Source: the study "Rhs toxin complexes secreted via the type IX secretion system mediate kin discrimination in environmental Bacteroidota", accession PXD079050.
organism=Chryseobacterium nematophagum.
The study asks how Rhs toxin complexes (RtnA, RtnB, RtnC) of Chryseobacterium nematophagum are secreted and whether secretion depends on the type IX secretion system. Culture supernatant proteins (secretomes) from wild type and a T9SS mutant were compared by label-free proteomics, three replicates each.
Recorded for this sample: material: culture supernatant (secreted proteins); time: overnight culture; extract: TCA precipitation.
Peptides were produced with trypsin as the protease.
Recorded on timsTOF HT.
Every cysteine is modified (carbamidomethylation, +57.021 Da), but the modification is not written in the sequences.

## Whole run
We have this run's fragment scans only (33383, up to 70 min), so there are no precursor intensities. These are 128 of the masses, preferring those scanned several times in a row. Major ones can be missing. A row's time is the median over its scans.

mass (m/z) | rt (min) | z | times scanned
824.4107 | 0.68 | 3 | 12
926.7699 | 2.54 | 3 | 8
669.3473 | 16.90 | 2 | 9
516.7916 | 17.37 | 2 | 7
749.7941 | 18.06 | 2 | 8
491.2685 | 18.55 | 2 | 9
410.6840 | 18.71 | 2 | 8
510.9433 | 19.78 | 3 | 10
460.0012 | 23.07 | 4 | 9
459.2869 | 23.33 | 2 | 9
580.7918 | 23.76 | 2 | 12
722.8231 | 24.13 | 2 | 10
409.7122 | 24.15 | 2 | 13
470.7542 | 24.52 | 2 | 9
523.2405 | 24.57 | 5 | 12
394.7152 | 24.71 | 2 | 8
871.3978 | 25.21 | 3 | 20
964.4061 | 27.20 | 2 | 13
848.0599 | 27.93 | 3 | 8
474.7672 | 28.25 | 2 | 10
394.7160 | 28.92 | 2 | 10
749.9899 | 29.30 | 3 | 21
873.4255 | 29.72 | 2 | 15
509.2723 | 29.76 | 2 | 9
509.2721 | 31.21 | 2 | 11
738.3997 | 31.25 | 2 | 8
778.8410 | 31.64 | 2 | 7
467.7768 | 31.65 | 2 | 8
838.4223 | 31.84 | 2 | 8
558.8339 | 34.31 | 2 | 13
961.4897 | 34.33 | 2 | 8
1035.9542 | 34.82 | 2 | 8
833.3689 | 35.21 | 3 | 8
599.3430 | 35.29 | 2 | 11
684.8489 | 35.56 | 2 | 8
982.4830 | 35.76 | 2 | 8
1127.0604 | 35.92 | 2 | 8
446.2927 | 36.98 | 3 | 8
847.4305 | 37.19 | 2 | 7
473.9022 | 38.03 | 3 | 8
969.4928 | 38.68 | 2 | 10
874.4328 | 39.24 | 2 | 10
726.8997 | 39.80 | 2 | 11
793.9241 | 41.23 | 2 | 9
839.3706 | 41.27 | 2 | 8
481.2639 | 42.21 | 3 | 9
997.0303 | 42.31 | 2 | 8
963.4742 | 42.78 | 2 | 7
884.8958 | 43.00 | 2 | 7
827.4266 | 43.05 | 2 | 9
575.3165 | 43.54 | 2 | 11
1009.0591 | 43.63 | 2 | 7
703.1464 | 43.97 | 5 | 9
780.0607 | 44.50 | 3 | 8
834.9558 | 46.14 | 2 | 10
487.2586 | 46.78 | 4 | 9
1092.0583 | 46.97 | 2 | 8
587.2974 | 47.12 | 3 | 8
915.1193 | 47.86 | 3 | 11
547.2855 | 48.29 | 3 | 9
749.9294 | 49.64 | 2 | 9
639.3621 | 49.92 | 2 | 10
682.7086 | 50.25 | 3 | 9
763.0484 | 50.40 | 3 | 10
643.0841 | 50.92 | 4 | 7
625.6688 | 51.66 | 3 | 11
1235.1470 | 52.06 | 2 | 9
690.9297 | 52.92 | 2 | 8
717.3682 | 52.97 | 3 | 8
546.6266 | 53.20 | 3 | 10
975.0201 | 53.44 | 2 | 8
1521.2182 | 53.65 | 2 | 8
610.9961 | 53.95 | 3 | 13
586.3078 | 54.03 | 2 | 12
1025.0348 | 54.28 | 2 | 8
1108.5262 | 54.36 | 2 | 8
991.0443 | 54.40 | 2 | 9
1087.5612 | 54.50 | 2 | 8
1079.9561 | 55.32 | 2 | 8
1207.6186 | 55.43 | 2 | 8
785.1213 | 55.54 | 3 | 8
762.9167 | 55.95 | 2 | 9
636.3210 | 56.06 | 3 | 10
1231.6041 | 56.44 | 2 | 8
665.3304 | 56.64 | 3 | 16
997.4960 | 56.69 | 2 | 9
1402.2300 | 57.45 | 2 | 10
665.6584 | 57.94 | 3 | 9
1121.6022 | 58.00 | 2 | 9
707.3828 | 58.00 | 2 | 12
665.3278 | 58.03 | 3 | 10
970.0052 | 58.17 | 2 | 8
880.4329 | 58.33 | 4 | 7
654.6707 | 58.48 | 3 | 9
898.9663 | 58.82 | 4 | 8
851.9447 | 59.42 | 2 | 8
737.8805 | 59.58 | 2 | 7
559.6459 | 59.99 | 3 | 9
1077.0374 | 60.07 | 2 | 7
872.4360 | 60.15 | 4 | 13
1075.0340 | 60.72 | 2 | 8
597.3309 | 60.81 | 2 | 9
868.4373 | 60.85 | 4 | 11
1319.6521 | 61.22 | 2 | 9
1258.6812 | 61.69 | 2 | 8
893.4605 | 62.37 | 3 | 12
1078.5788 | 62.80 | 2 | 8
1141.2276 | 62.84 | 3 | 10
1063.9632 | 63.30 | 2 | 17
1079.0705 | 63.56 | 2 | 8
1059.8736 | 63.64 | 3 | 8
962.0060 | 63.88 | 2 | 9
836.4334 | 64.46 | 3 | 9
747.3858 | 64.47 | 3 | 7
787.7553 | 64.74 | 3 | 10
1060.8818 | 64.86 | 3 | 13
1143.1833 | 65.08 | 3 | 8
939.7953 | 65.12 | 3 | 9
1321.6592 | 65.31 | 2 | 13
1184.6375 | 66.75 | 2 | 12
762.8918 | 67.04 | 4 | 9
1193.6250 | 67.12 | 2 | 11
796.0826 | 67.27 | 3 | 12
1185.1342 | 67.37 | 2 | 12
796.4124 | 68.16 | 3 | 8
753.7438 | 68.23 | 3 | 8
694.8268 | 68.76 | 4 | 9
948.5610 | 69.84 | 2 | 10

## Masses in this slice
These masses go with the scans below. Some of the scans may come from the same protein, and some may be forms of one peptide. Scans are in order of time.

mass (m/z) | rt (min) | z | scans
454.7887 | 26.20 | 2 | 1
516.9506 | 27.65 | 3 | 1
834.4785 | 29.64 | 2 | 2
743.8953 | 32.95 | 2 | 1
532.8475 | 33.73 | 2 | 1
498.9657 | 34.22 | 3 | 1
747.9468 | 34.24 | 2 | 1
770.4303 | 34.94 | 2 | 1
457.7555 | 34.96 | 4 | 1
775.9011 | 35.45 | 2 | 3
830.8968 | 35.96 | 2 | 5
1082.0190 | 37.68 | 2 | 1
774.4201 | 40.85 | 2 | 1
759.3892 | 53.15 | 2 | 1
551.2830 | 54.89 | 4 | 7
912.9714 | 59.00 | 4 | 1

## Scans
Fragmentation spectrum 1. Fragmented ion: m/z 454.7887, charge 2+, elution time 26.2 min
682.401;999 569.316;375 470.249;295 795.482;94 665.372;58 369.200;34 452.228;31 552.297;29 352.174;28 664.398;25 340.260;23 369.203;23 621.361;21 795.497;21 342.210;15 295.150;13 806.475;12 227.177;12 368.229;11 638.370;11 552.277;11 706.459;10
Matched peaks: 369.200 y3 | 470.249 y4 | 569.316 y5 | 682.401 y6 | 795.482 y7 | 227.177 b2 | 340.260 b3 | 295.150 y2-NH3 | 352.174 y3-NH3 | 552.297 y5-NH3 | 664.398 y6-H2O | 665.372 y6-NH3
Candidates: {"LILVTGHR": "high"}
Protein: UDP-N-acetylglucosamine 2-epimerase (non-hydrolyzing) (D1632_06575, A0A3M7LBQ0)

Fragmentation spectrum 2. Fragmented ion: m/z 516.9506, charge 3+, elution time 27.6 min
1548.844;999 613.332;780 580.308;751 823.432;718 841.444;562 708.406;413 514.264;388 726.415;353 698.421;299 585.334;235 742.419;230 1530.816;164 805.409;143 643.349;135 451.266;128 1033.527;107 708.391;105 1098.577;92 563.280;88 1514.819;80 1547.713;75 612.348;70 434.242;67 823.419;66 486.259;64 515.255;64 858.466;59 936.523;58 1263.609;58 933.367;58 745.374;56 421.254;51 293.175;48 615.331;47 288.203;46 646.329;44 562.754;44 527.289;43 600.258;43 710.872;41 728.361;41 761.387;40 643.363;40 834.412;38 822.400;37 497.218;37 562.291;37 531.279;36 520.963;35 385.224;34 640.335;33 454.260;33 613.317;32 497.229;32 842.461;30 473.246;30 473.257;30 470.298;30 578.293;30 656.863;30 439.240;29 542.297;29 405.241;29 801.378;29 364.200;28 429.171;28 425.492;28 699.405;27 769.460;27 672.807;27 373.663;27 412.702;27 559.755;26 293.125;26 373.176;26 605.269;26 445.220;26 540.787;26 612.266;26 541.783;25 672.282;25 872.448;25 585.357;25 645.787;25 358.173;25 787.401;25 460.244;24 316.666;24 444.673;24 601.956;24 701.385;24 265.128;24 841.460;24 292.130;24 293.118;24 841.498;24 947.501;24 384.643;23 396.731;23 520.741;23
Matched peaks: 288.203 y2 | 451.266 y3 | 580.308 y4 | 708.406 y5 | 823.432 y6 | 936.523 y7 | 640.335 y10++ | 385.224 b3 | 514.264 b4 | 613.332 b5 | 726.415 b6 | 841.444 b7 | 1098.577 b9 | 434.242 y3-NH3 | 562.291 y4-H2O | 563.280 y4-NH3 | 460.244 y7-NH3++ | 497.229 b4-NH3 | 540.787 b9-H2O++ | 585.334 a5 | 698.421 a6 | 1548.844 parent | 486.259 internal IDKE
Candidates: {"IRDEVIDKEYLR": "high"}
Protein: Noncanonical pyrimidine nucleotidase, YjjG family (D1632_00875, A0A3M7LG59)

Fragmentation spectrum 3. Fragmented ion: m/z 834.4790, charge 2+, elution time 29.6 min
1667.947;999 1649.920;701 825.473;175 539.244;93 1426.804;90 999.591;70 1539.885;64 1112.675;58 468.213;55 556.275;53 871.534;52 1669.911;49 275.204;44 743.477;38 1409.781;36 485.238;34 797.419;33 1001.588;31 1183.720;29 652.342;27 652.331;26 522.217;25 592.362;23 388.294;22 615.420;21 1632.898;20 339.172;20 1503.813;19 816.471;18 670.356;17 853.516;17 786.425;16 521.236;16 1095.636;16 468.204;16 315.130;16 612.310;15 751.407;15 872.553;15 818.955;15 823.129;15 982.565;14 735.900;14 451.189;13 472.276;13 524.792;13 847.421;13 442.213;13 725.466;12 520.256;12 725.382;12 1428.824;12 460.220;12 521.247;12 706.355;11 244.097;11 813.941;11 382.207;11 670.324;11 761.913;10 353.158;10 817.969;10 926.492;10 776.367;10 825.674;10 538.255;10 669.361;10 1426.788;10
Matched peaks: 275.204 y2 | 388.294 y3 | 615.420 y5 | 743.477 y6 | 871.534 y7 | 999.591 y8 | 1112.675 y9 | 1183.720 y10 | 592.362 y10++ | 1426.804 y12 | 1539.885 y13 | 485.238 b4 | 556.275 b5 | 669.361 b6 | 797.419 b7 | 982.565 y8-NH3 | 1095.636 y9-NH3 | 1409.781 y12-NH3 | 339.172 b3-NH3 | 468.213 b4-NH3 | 538.255 b5-H2O | 539.244 b5-NH3 | 652.331 b6-NH3 | 1503.813 b13-H2O | 825.473 parent-H2O++ | 1667.947 parent | 315.130 internal NEA
Candidates: {"QLNEALQQQNLIKK": "high"}
Protein: 3-oxoacyl-ACP synthase (D1632_07370, A0A3M7LFB3)

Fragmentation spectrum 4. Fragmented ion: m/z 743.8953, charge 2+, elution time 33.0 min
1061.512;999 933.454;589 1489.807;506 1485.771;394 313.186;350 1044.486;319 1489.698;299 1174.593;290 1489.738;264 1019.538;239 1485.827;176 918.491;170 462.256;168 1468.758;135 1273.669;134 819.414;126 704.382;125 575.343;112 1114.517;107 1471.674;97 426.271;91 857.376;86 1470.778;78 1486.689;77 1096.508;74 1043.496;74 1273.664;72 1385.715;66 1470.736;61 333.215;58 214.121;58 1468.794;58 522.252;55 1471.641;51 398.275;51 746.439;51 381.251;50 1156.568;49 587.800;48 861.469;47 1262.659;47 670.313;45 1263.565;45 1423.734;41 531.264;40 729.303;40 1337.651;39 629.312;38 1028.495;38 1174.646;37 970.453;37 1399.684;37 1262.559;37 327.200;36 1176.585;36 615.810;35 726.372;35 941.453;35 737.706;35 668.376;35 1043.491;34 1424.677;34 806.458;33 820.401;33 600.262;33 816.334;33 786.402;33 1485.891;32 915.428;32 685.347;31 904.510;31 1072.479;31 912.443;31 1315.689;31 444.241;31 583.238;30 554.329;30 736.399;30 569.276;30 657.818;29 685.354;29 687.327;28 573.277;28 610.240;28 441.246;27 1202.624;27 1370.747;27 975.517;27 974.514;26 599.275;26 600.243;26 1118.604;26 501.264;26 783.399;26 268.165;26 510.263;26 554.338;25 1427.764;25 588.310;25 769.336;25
Matched peaks: 333.215 y3 | 462.256 y4 | 575.343 y5 | 704.382 y6 | 819.414 y7 | 933.454 y8 | 1061.512 y9 | 531.264 y9++ | 1174.593 y10 | 587.800 y10++ | 1273.664 y11 | 214.121 b2 | 313.186 b3 | 426.271 b4 | 554.329 b5 | 668.376 b6 | 783.399 b7 | 912.443 b8 | 444.241 y4-H2O | 1043.496 y9-H2O | 1044.486 y9-NH3 | 522.252 y9-H2O++ | 685.354 y12-H2O++ | 398.275 a4 | 327.200 internal NVI
Candidates: {"VNVIQNDEIESVK": "high"}
Protein: UDP-N-acetylglucosamine 2-epimerase (non-hydrolyzing) (D1632_06575, A0A3M7LBQ0)

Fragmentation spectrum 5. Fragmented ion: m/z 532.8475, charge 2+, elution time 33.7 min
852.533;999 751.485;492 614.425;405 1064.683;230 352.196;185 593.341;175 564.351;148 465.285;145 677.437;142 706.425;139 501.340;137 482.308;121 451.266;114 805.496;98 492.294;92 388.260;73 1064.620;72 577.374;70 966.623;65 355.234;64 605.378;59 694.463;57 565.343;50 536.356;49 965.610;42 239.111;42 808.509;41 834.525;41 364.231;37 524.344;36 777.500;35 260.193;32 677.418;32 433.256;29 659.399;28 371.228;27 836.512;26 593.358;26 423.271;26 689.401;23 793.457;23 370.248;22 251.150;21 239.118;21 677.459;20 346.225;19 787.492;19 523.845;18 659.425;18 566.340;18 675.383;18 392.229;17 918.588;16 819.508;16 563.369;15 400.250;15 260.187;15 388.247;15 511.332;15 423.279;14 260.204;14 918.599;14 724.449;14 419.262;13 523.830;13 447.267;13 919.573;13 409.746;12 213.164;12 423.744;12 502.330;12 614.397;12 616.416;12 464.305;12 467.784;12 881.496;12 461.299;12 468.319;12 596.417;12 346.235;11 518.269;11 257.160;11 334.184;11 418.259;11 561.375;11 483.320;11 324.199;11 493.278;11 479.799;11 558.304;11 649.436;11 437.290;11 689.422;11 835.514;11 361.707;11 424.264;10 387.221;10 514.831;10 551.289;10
Matched peaks: 260.193 y2 | 388.260 y3 | 501.340 y4 | 614.425 y5 | 751.485 y6 | 852.533 y7 | 965.610 y8 | 483.320 y8++ | 451.266 b4 | 564.351 b5 | 677.437 b6 | 805.496 b7 | 918.588 b8 | 370.248 y3-H2O | 371.228 y3-NH3 | 834.525 y7-H2O | 835.514 y7-NH3 | 418.259 y7-NH3++ | 433.256 b4-H2O | 659.425 b6-H2O | 787.492 b7-H2O | 423.271 a4 | 536.356 a5 | 777.500 a7 | 523.845 parent-H2O++ | 1064.683 parent | 251.150 internal HL | 352.196 internal ITH | 355.234 internal LLQ | 465.285 internal ITHL | 468.319 internal LLQI | 492.294 internal HLLQ
Candidates: {"VITHLLQIK": "high"}
Protein: Noncanonical pyrimidine nucleotidase, YjjG family (D1632_00875, A0A3M7LG59)

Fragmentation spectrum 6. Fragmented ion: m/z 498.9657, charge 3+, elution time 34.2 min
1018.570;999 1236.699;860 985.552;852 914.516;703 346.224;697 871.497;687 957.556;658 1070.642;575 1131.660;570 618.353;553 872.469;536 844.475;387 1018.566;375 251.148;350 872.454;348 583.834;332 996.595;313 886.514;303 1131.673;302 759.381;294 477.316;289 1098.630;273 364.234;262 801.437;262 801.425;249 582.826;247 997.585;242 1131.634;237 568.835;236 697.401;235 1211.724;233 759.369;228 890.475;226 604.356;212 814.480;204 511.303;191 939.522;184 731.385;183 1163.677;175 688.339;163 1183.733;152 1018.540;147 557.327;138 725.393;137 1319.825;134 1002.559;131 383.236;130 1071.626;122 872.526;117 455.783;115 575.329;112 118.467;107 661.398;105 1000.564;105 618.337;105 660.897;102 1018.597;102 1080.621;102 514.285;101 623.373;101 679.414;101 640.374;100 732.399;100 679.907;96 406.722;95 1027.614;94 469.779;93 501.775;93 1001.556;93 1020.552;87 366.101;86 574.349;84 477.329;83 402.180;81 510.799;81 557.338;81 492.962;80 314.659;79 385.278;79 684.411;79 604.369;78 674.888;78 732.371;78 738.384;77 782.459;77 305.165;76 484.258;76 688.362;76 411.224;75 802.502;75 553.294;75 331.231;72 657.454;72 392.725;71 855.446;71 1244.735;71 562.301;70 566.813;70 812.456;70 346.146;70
Matched peaks: 331.231 y3 | 557.327 y5 | 814.480 y7 | 871.497 y8 | 1018.570 y9 | 1131.660 y10 | 1244.735 y11 | 679.414 y12++ | 251.148 b2 | 364.234 b3 | 477.316 b4 | 782.459 b7 | 469.779 b8++ | 582.826 b10++ | 618.353 b11++ | 674.888 b12++ | 1000.564 y9-H2O | 1001.556 y9-NH3 | 346.224 b3-H2O | 1018.597 b9-NH3 | 492.962 parent-H2O+++ | 411.224 internal PEAI
Candidates: {"HLIIFGTRPEAIK": "high"}
Protein: UDP-N-acetylglucosamine 2-epimerase (non-hydrolyzing) (D1632_06575, A0A3M7LBQ0)

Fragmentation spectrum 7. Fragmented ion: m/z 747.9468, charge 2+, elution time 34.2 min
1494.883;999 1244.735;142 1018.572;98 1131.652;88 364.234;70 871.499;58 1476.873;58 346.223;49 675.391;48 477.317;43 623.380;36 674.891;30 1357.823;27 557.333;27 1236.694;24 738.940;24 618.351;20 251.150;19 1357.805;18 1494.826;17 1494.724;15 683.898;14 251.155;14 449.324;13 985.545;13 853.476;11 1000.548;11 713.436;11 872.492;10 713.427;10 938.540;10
The same neutral mass as scan 6, in a different charge state and at about the same time. Shared peaks include that scan's b4, b11++, b12++, y5, y8, y9, y10 and y11.
Matched peaks: 557.333 y5 | 713.427 y6 | 871.499 y8 | 1018.572 y9 | 1131.652 y10 | 1244.735 y11 | 1357.823 y12 | 251.150 b2 | 364.234 b3 | 477.317 b4 | 618.351 b11++ | 674.891 b12++ | 1000.548 y9-H2O | 346.223 b3-H2O | 449.324 a4 | 738.940 parent-H2O++ | 1494.883 parent | 675.391 b12++ iso1
Candidates: {"HLIIFGTRPEAIK": "high"}
Protein: UDP-N-acetylglucosamine 2-epimerase (non-hydrolyzing) (D1632_06575, A0A3M7LBQ0)

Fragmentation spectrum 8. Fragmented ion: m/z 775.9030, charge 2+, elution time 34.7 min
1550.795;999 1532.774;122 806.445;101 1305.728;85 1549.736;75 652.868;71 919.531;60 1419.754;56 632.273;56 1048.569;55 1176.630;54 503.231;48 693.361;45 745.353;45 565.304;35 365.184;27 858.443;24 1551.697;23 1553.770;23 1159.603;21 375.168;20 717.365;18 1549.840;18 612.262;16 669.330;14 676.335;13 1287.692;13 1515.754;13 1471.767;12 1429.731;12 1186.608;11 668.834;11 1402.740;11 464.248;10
Matched peaks: 365.184 y3 | 464.248 y4 | 565.304 y5 | 693.361 y6 | 806.445 y7 | 919.531 y8 | 1048.569 y9 | 1176.630 y10 | 652.868 y11++ | 1419.754 y12 | 375.168 b3 | 503.231 b4 | 632.273 b5 | 745.353 b6 | 858.443 b7 | 1186.608 b10 | 676.335 y6-NH3 | 1159.603 y10-NH3 | 1287.692 y11-NH3 | 1402.740 y12-NH3 | 717.365 a6 | 1550.795 parent
Candidates: {"MDKQEILQTVSMK": "high"}
Protein: 3-oxoacyl-ACP synthase (D1632_07370, A0A3M7LFB3)

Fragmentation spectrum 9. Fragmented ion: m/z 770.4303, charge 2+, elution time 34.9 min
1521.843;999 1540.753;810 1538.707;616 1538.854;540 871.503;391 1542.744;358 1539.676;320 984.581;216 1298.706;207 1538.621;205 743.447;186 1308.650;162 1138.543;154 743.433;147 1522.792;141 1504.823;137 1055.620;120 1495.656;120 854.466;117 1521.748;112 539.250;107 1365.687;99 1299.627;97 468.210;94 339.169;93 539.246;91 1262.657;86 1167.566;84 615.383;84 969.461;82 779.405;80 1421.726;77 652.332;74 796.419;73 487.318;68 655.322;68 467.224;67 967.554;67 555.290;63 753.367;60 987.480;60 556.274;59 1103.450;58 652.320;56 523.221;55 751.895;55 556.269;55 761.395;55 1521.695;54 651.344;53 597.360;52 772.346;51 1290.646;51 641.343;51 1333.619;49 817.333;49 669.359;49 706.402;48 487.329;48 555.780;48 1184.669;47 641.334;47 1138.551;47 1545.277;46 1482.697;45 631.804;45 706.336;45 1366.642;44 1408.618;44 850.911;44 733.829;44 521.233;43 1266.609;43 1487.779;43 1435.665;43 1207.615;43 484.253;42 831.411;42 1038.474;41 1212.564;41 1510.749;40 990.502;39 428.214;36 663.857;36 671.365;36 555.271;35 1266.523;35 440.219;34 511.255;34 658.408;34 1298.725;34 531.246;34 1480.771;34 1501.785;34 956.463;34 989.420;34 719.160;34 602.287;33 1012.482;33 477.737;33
Compared with scan 3, the neutral mass is about 128.10 Da lighter. Shared peaks include that scan's b5 and b6. Moved by the same mass: scan 3's y5 to 487.329 (y4 here), y6 to 615.383 (y5 here), y7 to 743.447 (y6 here), y8 to 871.503 (y7 here), y9 to 984.581 (y8 here).
Matched peaks: 487.329 y4 | 615.383 y5 | 743.447 y6 | 871.503 y7 | 984.581 y8 | 1055.620 y9 | 1184.669 y10 | 1298.706 y11 | 706.402 y12++ | 556.274 b5 | 669.359 b6 | 1167.566 b10 | 854.466 y7-NH3 | 967.554 y8-NH3 | 641.343 y11-NH3++ | 339.169 b3-NH3 | 467.224 b4-H2O | 468.210 b4-NH3 | 539.246 b5-NH3 | 651.344 b6-H2O | 652.332 b6-NH3 | 779.405 b7-H2O | 1262.657 b11-H2O | 428.214 internal LNEA | 484.253 internal QQNL
Candidates: {"QLNEALQQQNLIK": "high"}
Protein: 3-oxoacyl-ACP synthase (D1632_07370, A0A3M7LFB3)

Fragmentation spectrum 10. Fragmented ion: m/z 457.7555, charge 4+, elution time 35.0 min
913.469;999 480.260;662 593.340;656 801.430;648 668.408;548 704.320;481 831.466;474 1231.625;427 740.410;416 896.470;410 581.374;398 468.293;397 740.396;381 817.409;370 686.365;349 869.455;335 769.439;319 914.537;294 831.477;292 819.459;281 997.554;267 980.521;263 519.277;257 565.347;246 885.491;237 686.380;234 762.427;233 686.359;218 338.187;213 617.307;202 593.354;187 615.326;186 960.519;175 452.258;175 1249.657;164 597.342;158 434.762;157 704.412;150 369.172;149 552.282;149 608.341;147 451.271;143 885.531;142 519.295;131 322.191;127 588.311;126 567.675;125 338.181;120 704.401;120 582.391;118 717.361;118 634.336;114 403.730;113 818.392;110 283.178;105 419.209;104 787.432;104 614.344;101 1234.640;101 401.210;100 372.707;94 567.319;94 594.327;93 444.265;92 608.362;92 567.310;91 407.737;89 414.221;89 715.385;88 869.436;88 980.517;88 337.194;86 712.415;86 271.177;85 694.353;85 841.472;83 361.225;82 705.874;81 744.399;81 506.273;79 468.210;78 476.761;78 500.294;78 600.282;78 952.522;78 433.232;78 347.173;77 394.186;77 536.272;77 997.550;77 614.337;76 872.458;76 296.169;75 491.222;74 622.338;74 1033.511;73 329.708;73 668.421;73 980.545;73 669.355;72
Matched peaks: 468.293 y4 | 581.374 y5 | 668.408 y6 | 831.477 y7 | 960.519 y8 | 567.310 y14+++ | 608.362 b5 | 361.225 b6++ | 434.762 b7++ | 997.550 b8 | 841.472 b14++ | 451.271 y4-NH3 | 715.385 y12-NH3++ | 296.169 b5-NH3++ | 704.412 b6-NH3 | 980.521 b8-NH3 | 615.326 b10-H2O++ | 740.396 b12-H2O++
Candidates: {"KPRPEIFEYSLHLAK": "fairly high"}
Protein: Noncanonical pyrimidine nucleotidase, YjjG family (D1632_00875, A0A3M7LG59)

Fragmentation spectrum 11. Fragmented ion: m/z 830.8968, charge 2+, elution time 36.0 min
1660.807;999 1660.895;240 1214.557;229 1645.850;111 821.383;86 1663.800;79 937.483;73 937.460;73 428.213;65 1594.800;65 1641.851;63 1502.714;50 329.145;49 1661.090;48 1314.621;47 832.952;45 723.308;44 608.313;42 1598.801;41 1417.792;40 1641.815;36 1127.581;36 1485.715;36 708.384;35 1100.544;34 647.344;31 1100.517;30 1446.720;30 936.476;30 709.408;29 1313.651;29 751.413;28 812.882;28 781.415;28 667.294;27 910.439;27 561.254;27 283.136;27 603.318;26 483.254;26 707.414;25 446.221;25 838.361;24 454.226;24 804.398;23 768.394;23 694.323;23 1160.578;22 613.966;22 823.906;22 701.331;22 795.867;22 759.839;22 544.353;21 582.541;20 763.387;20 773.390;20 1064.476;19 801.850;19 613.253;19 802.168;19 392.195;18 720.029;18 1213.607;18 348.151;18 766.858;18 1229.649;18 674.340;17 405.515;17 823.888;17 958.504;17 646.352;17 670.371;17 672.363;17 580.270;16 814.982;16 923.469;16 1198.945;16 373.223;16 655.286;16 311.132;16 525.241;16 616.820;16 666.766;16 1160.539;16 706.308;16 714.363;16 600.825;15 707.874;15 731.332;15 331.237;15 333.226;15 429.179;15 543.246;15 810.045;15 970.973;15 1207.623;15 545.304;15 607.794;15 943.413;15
Matched peaks: -
Candidates: not identified

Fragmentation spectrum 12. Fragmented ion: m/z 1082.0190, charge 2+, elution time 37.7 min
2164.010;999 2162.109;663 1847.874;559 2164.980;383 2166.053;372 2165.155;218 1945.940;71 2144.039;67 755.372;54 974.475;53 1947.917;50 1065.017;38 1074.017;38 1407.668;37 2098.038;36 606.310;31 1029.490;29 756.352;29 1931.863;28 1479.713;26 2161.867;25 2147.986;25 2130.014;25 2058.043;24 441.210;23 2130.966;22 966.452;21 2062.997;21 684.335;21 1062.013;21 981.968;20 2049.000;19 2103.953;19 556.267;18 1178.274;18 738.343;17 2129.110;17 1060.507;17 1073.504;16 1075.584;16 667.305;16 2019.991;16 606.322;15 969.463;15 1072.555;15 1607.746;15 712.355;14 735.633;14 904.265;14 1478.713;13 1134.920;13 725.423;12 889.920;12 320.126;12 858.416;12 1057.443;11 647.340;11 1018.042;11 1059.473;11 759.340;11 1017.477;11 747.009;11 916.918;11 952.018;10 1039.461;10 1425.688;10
Matched peaks: -
Candidates: none found

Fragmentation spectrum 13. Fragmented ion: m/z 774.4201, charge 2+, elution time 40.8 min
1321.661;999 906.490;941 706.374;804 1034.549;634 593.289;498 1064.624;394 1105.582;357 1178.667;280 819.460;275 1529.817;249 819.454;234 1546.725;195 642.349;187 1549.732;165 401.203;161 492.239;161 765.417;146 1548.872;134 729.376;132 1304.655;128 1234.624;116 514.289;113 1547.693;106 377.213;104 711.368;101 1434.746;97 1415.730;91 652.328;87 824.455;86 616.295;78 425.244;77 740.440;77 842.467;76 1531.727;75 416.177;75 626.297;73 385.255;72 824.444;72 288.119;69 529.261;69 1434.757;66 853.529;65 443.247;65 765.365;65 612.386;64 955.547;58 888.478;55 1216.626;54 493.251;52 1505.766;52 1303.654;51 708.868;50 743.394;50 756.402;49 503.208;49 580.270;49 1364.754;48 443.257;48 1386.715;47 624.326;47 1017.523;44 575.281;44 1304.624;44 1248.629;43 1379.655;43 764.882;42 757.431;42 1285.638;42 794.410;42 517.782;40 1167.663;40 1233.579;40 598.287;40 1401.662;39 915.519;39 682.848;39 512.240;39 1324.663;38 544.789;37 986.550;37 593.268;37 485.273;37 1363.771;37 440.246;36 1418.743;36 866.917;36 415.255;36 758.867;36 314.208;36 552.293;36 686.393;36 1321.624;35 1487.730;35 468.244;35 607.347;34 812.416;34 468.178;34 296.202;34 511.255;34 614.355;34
Matched peaks: 377.213 y3 | 492.239 y4 | 593.289 y5 | 706.374 y6 | 819.460 y7 | 906.490 y8 | 1034.549 y9 | 517.782 y9++ | 1105.582 y10 | 1234.624 y11 | 1321.661 y12 | 1434.746 y13 | 314.208 b3 | 443.247 b4 | 514.289 b5 | 642.349 b6 | 729.376 b7 | 842.467 b8 | 955.547 b9 | 575.281 y5-H2O | 888.478 y8-H2O | 1017.523 y9-NH3 | 544.789 y10-NH3++ | 1216.626 y11-H2O | 1303.654 y12-H2O | 1304.624 y12-NH3 | 652.328 y12-H2O++ | 708.868 y13-H2O++ | 296.202 b3-H2O | 425.244 b4-H2O | 711.368 b7-H2O | 824.455 b8-H2O | 415.255 a4 | 614.355 a6 | 765.417 parent-H2O++ | 288.119 internal SEA | 401.203 internal ISEA | 416.177 internal SEAQ
Candidates: {"IISEAQSLLTDTTR": "high"}
Protein: UDP-N-acetylglucosamine 2-epimerase (non-hydrolyzing) (D1632_06575, A0A3M7LBQ0)

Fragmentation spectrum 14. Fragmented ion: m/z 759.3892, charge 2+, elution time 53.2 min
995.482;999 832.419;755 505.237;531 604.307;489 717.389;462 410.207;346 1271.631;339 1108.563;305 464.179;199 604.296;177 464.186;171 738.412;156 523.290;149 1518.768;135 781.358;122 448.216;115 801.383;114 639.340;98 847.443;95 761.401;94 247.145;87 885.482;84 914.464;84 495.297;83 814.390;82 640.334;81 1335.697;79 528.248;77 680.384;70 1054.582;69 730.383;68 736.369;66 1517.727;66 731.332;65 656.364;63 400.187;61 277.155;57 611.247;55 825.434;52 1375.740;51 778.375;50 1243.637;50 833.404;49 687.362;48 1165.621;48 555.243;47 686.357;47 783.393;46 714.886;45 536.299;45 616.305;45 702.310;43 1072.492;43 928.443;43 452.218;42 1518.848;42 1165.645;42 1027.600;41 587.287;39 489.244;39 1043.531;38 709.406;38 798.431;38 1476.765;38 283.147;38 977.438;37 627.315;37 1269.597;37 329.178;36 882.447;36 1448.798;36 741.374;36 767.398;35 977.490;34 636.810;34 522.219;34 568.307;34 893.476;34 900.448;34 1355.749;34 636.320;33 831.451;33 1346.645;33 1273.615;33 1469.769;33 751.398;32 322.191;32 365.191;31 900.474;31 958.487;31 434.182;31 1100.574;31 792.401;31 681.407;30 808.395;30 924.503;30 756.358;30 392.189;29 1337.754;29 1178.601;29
Matched peaks: 448.216 y4 | 505.237 y5 | 604.307 y6 | 717.389 y7 | 832.419 y8 | 995.482 y9 | 1108.563 y10 | 1271.631 y11 | 636.320 y11++ | 247.145 b2 | 410.207 b3 | 523.290 b4 | 686.357 b5 | 801.383 b6 | 914.464 b7 | 587.287 y6-NH3 | 489.244 y9-H2O++ | 627.315 y11-H2O++ | 495.297 a4 | 277.155 internal YL | 555.243 internal YLYD
Candidates: {"VFYLYDIVGGESR": "high"}
Protein: WxcM-like domain-containing protein (D1631_01845, A0A3M7TBE8)

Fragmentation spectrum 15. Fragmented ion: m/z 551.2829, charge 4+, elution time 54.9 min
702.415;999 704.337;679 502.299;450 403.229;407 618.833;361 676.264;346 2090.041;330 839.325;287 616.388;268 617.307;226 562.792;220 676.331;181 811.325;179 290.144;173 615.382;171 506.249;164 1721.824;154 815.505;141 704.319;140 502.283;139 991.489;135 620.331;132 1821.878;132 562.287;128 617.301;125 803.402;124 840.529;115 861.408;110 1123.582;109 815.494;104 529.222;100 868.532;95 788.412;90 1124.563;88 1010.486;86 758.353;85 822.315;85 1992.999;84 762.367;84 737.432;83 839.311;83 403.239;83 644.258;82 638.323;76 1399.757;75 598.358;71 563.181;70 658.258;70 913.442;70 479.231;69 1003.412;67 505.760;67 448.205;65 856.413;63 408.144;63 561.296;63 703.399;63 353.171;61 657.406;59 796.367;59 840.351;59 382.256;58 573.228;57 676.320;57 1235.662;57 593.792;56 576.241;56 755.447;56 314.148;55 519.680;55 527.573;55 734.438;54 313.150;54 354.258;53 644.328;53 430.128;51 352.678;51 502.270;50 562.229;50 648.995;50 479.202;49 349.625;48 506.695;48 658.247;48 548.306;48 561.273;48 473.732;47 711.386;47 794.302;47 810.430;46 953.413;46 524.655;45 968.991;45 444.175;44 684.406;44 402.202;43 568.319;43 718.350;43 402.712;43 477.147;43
Matched peaks: -
Candidates: no reliable match

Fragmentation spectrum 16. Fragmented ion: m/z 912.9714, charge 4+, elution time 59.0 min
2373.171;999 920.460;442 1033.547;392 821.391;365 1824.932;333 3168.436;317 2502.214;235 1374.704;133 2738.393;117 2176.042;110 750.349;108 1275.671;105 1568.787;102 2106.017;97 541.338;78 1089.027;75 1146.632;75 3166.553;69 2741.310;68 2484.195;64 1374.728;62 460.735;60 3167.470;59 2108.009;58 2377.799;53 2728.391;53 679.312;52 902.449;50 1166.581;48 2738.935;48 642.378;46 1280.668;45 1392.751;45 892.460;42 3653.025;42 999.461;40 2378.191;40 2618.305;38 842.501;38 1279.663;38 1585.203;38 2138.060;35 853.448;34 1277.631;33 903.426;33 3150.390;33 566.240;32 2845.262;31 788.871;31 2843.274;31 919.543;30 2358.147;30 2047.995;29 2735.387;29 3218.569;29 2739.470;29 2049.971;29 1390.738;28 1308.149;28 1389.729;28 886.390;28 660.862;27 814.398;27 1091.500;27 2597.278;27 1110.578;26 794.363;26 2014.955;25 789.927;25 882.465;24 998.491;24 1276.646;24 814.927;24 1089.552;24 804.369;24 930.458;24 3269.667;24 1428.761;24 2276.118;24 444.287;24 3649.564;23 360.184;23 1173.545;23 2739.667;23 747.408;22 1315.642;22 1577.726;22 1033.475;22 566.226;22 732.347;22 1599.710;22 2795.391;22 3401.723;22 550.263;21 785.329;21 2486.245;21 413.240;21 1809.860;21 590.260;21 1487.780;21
Matched peaks: -
Candidates: none found

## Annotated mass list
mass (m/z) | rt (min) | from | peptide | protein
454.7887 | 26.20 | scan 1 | LILVTGHR | UDP-N-acetylglucosamine 2-epimerase (non-hydrolyzing) (A0A3M7LBQ0)
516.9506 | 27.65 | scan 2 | IRDEVIDKEYLR | Noncanonical pyrimidine nucleotidase, YjjG family (A0A3M7LG59)
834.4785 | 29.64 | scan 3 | QLNEALQQQNLIKK | 3-oxoacyl-ACP synthase (A0A3M7LFB3)
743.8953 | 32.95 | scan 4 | VNVIQNDEIESVK | UDP-N-acetylglucosamine 2-epimerase (non-hydrolyzing) (A0A3M7LBQ0)
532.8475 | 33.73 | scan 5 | VITHLLQIK | Noncanonical pyrimidine nucleotidase, YjjG family (A0A3M7LG59)
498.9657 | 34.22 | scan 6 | HLIIFGTRPEAIK | UDP-N-acetylglucosamine 2-epimerase (non-hydrolyzing) (A0A3M7LBQ0)
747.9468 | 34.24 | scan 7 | HLIIFGTRPEAIK | UDP-N-acetylglucosamine 2-epimerase (non-hydrolyzing) (A0A3M7LBQ0)
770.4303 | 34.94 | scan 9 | QLNEALQQQNLIK | 3-oxoacyl-ACP synthase (A0A3M7LFB3)
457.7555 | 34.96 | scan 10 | KPRPEIFEYSLHLAK | Noncanonical pyrimidine nucleotidase, YjjG family (A0A3M7LG59)
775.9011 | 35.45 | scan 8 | MDKQEILQTVSMK | 3-oxoacyl-ACP synthase (A0A3M7LFB3)
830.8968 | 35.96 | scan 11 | unlabelled | -
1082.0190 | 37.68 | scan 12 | unlabelled | -
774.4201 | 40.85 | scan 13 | IISEAQSLLTDTTR | UDP-N-acetylglucosamine 2-epimerase (non-hydrolyzing) (A0A3M7LBQ0)
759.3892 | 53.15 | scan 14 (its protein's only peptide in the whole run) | VFYLYDIVGGESR | WxcM-like domain-containing protein (A0A3M7TBE8) (rests on one peptide)
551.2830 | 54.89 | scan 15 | unlabelled | -
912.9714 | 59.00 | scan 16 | unlabelled | -

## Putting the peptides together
- Scans 1, 4, 6, 7 and 13: 4 peptides of UDP-N-acetylglucosamine 2-epimerase (non-hydrolyzing) (D1632_06575, A0A3M7LBQ0). These scans cover residues 4-16, 185-197, 206-213 and 331-344 of its 372 residues.
- Scans 2, 5 and 10: 3 peptides of Noncanonical pyrimidine nucleotidase, YjjG family (D1632_00875, A0A3M7LG59). These scans cover residues 60-71, 162-176 and 220-228 of its 231 residues.
- Scans 3, 8 and 9: 3 peptides of 3-oxoacyl-ACP synthase (D1632_07370, A0A3M7LFB3). These scans cover residues 1-13 and 60-73 of its 146 residues.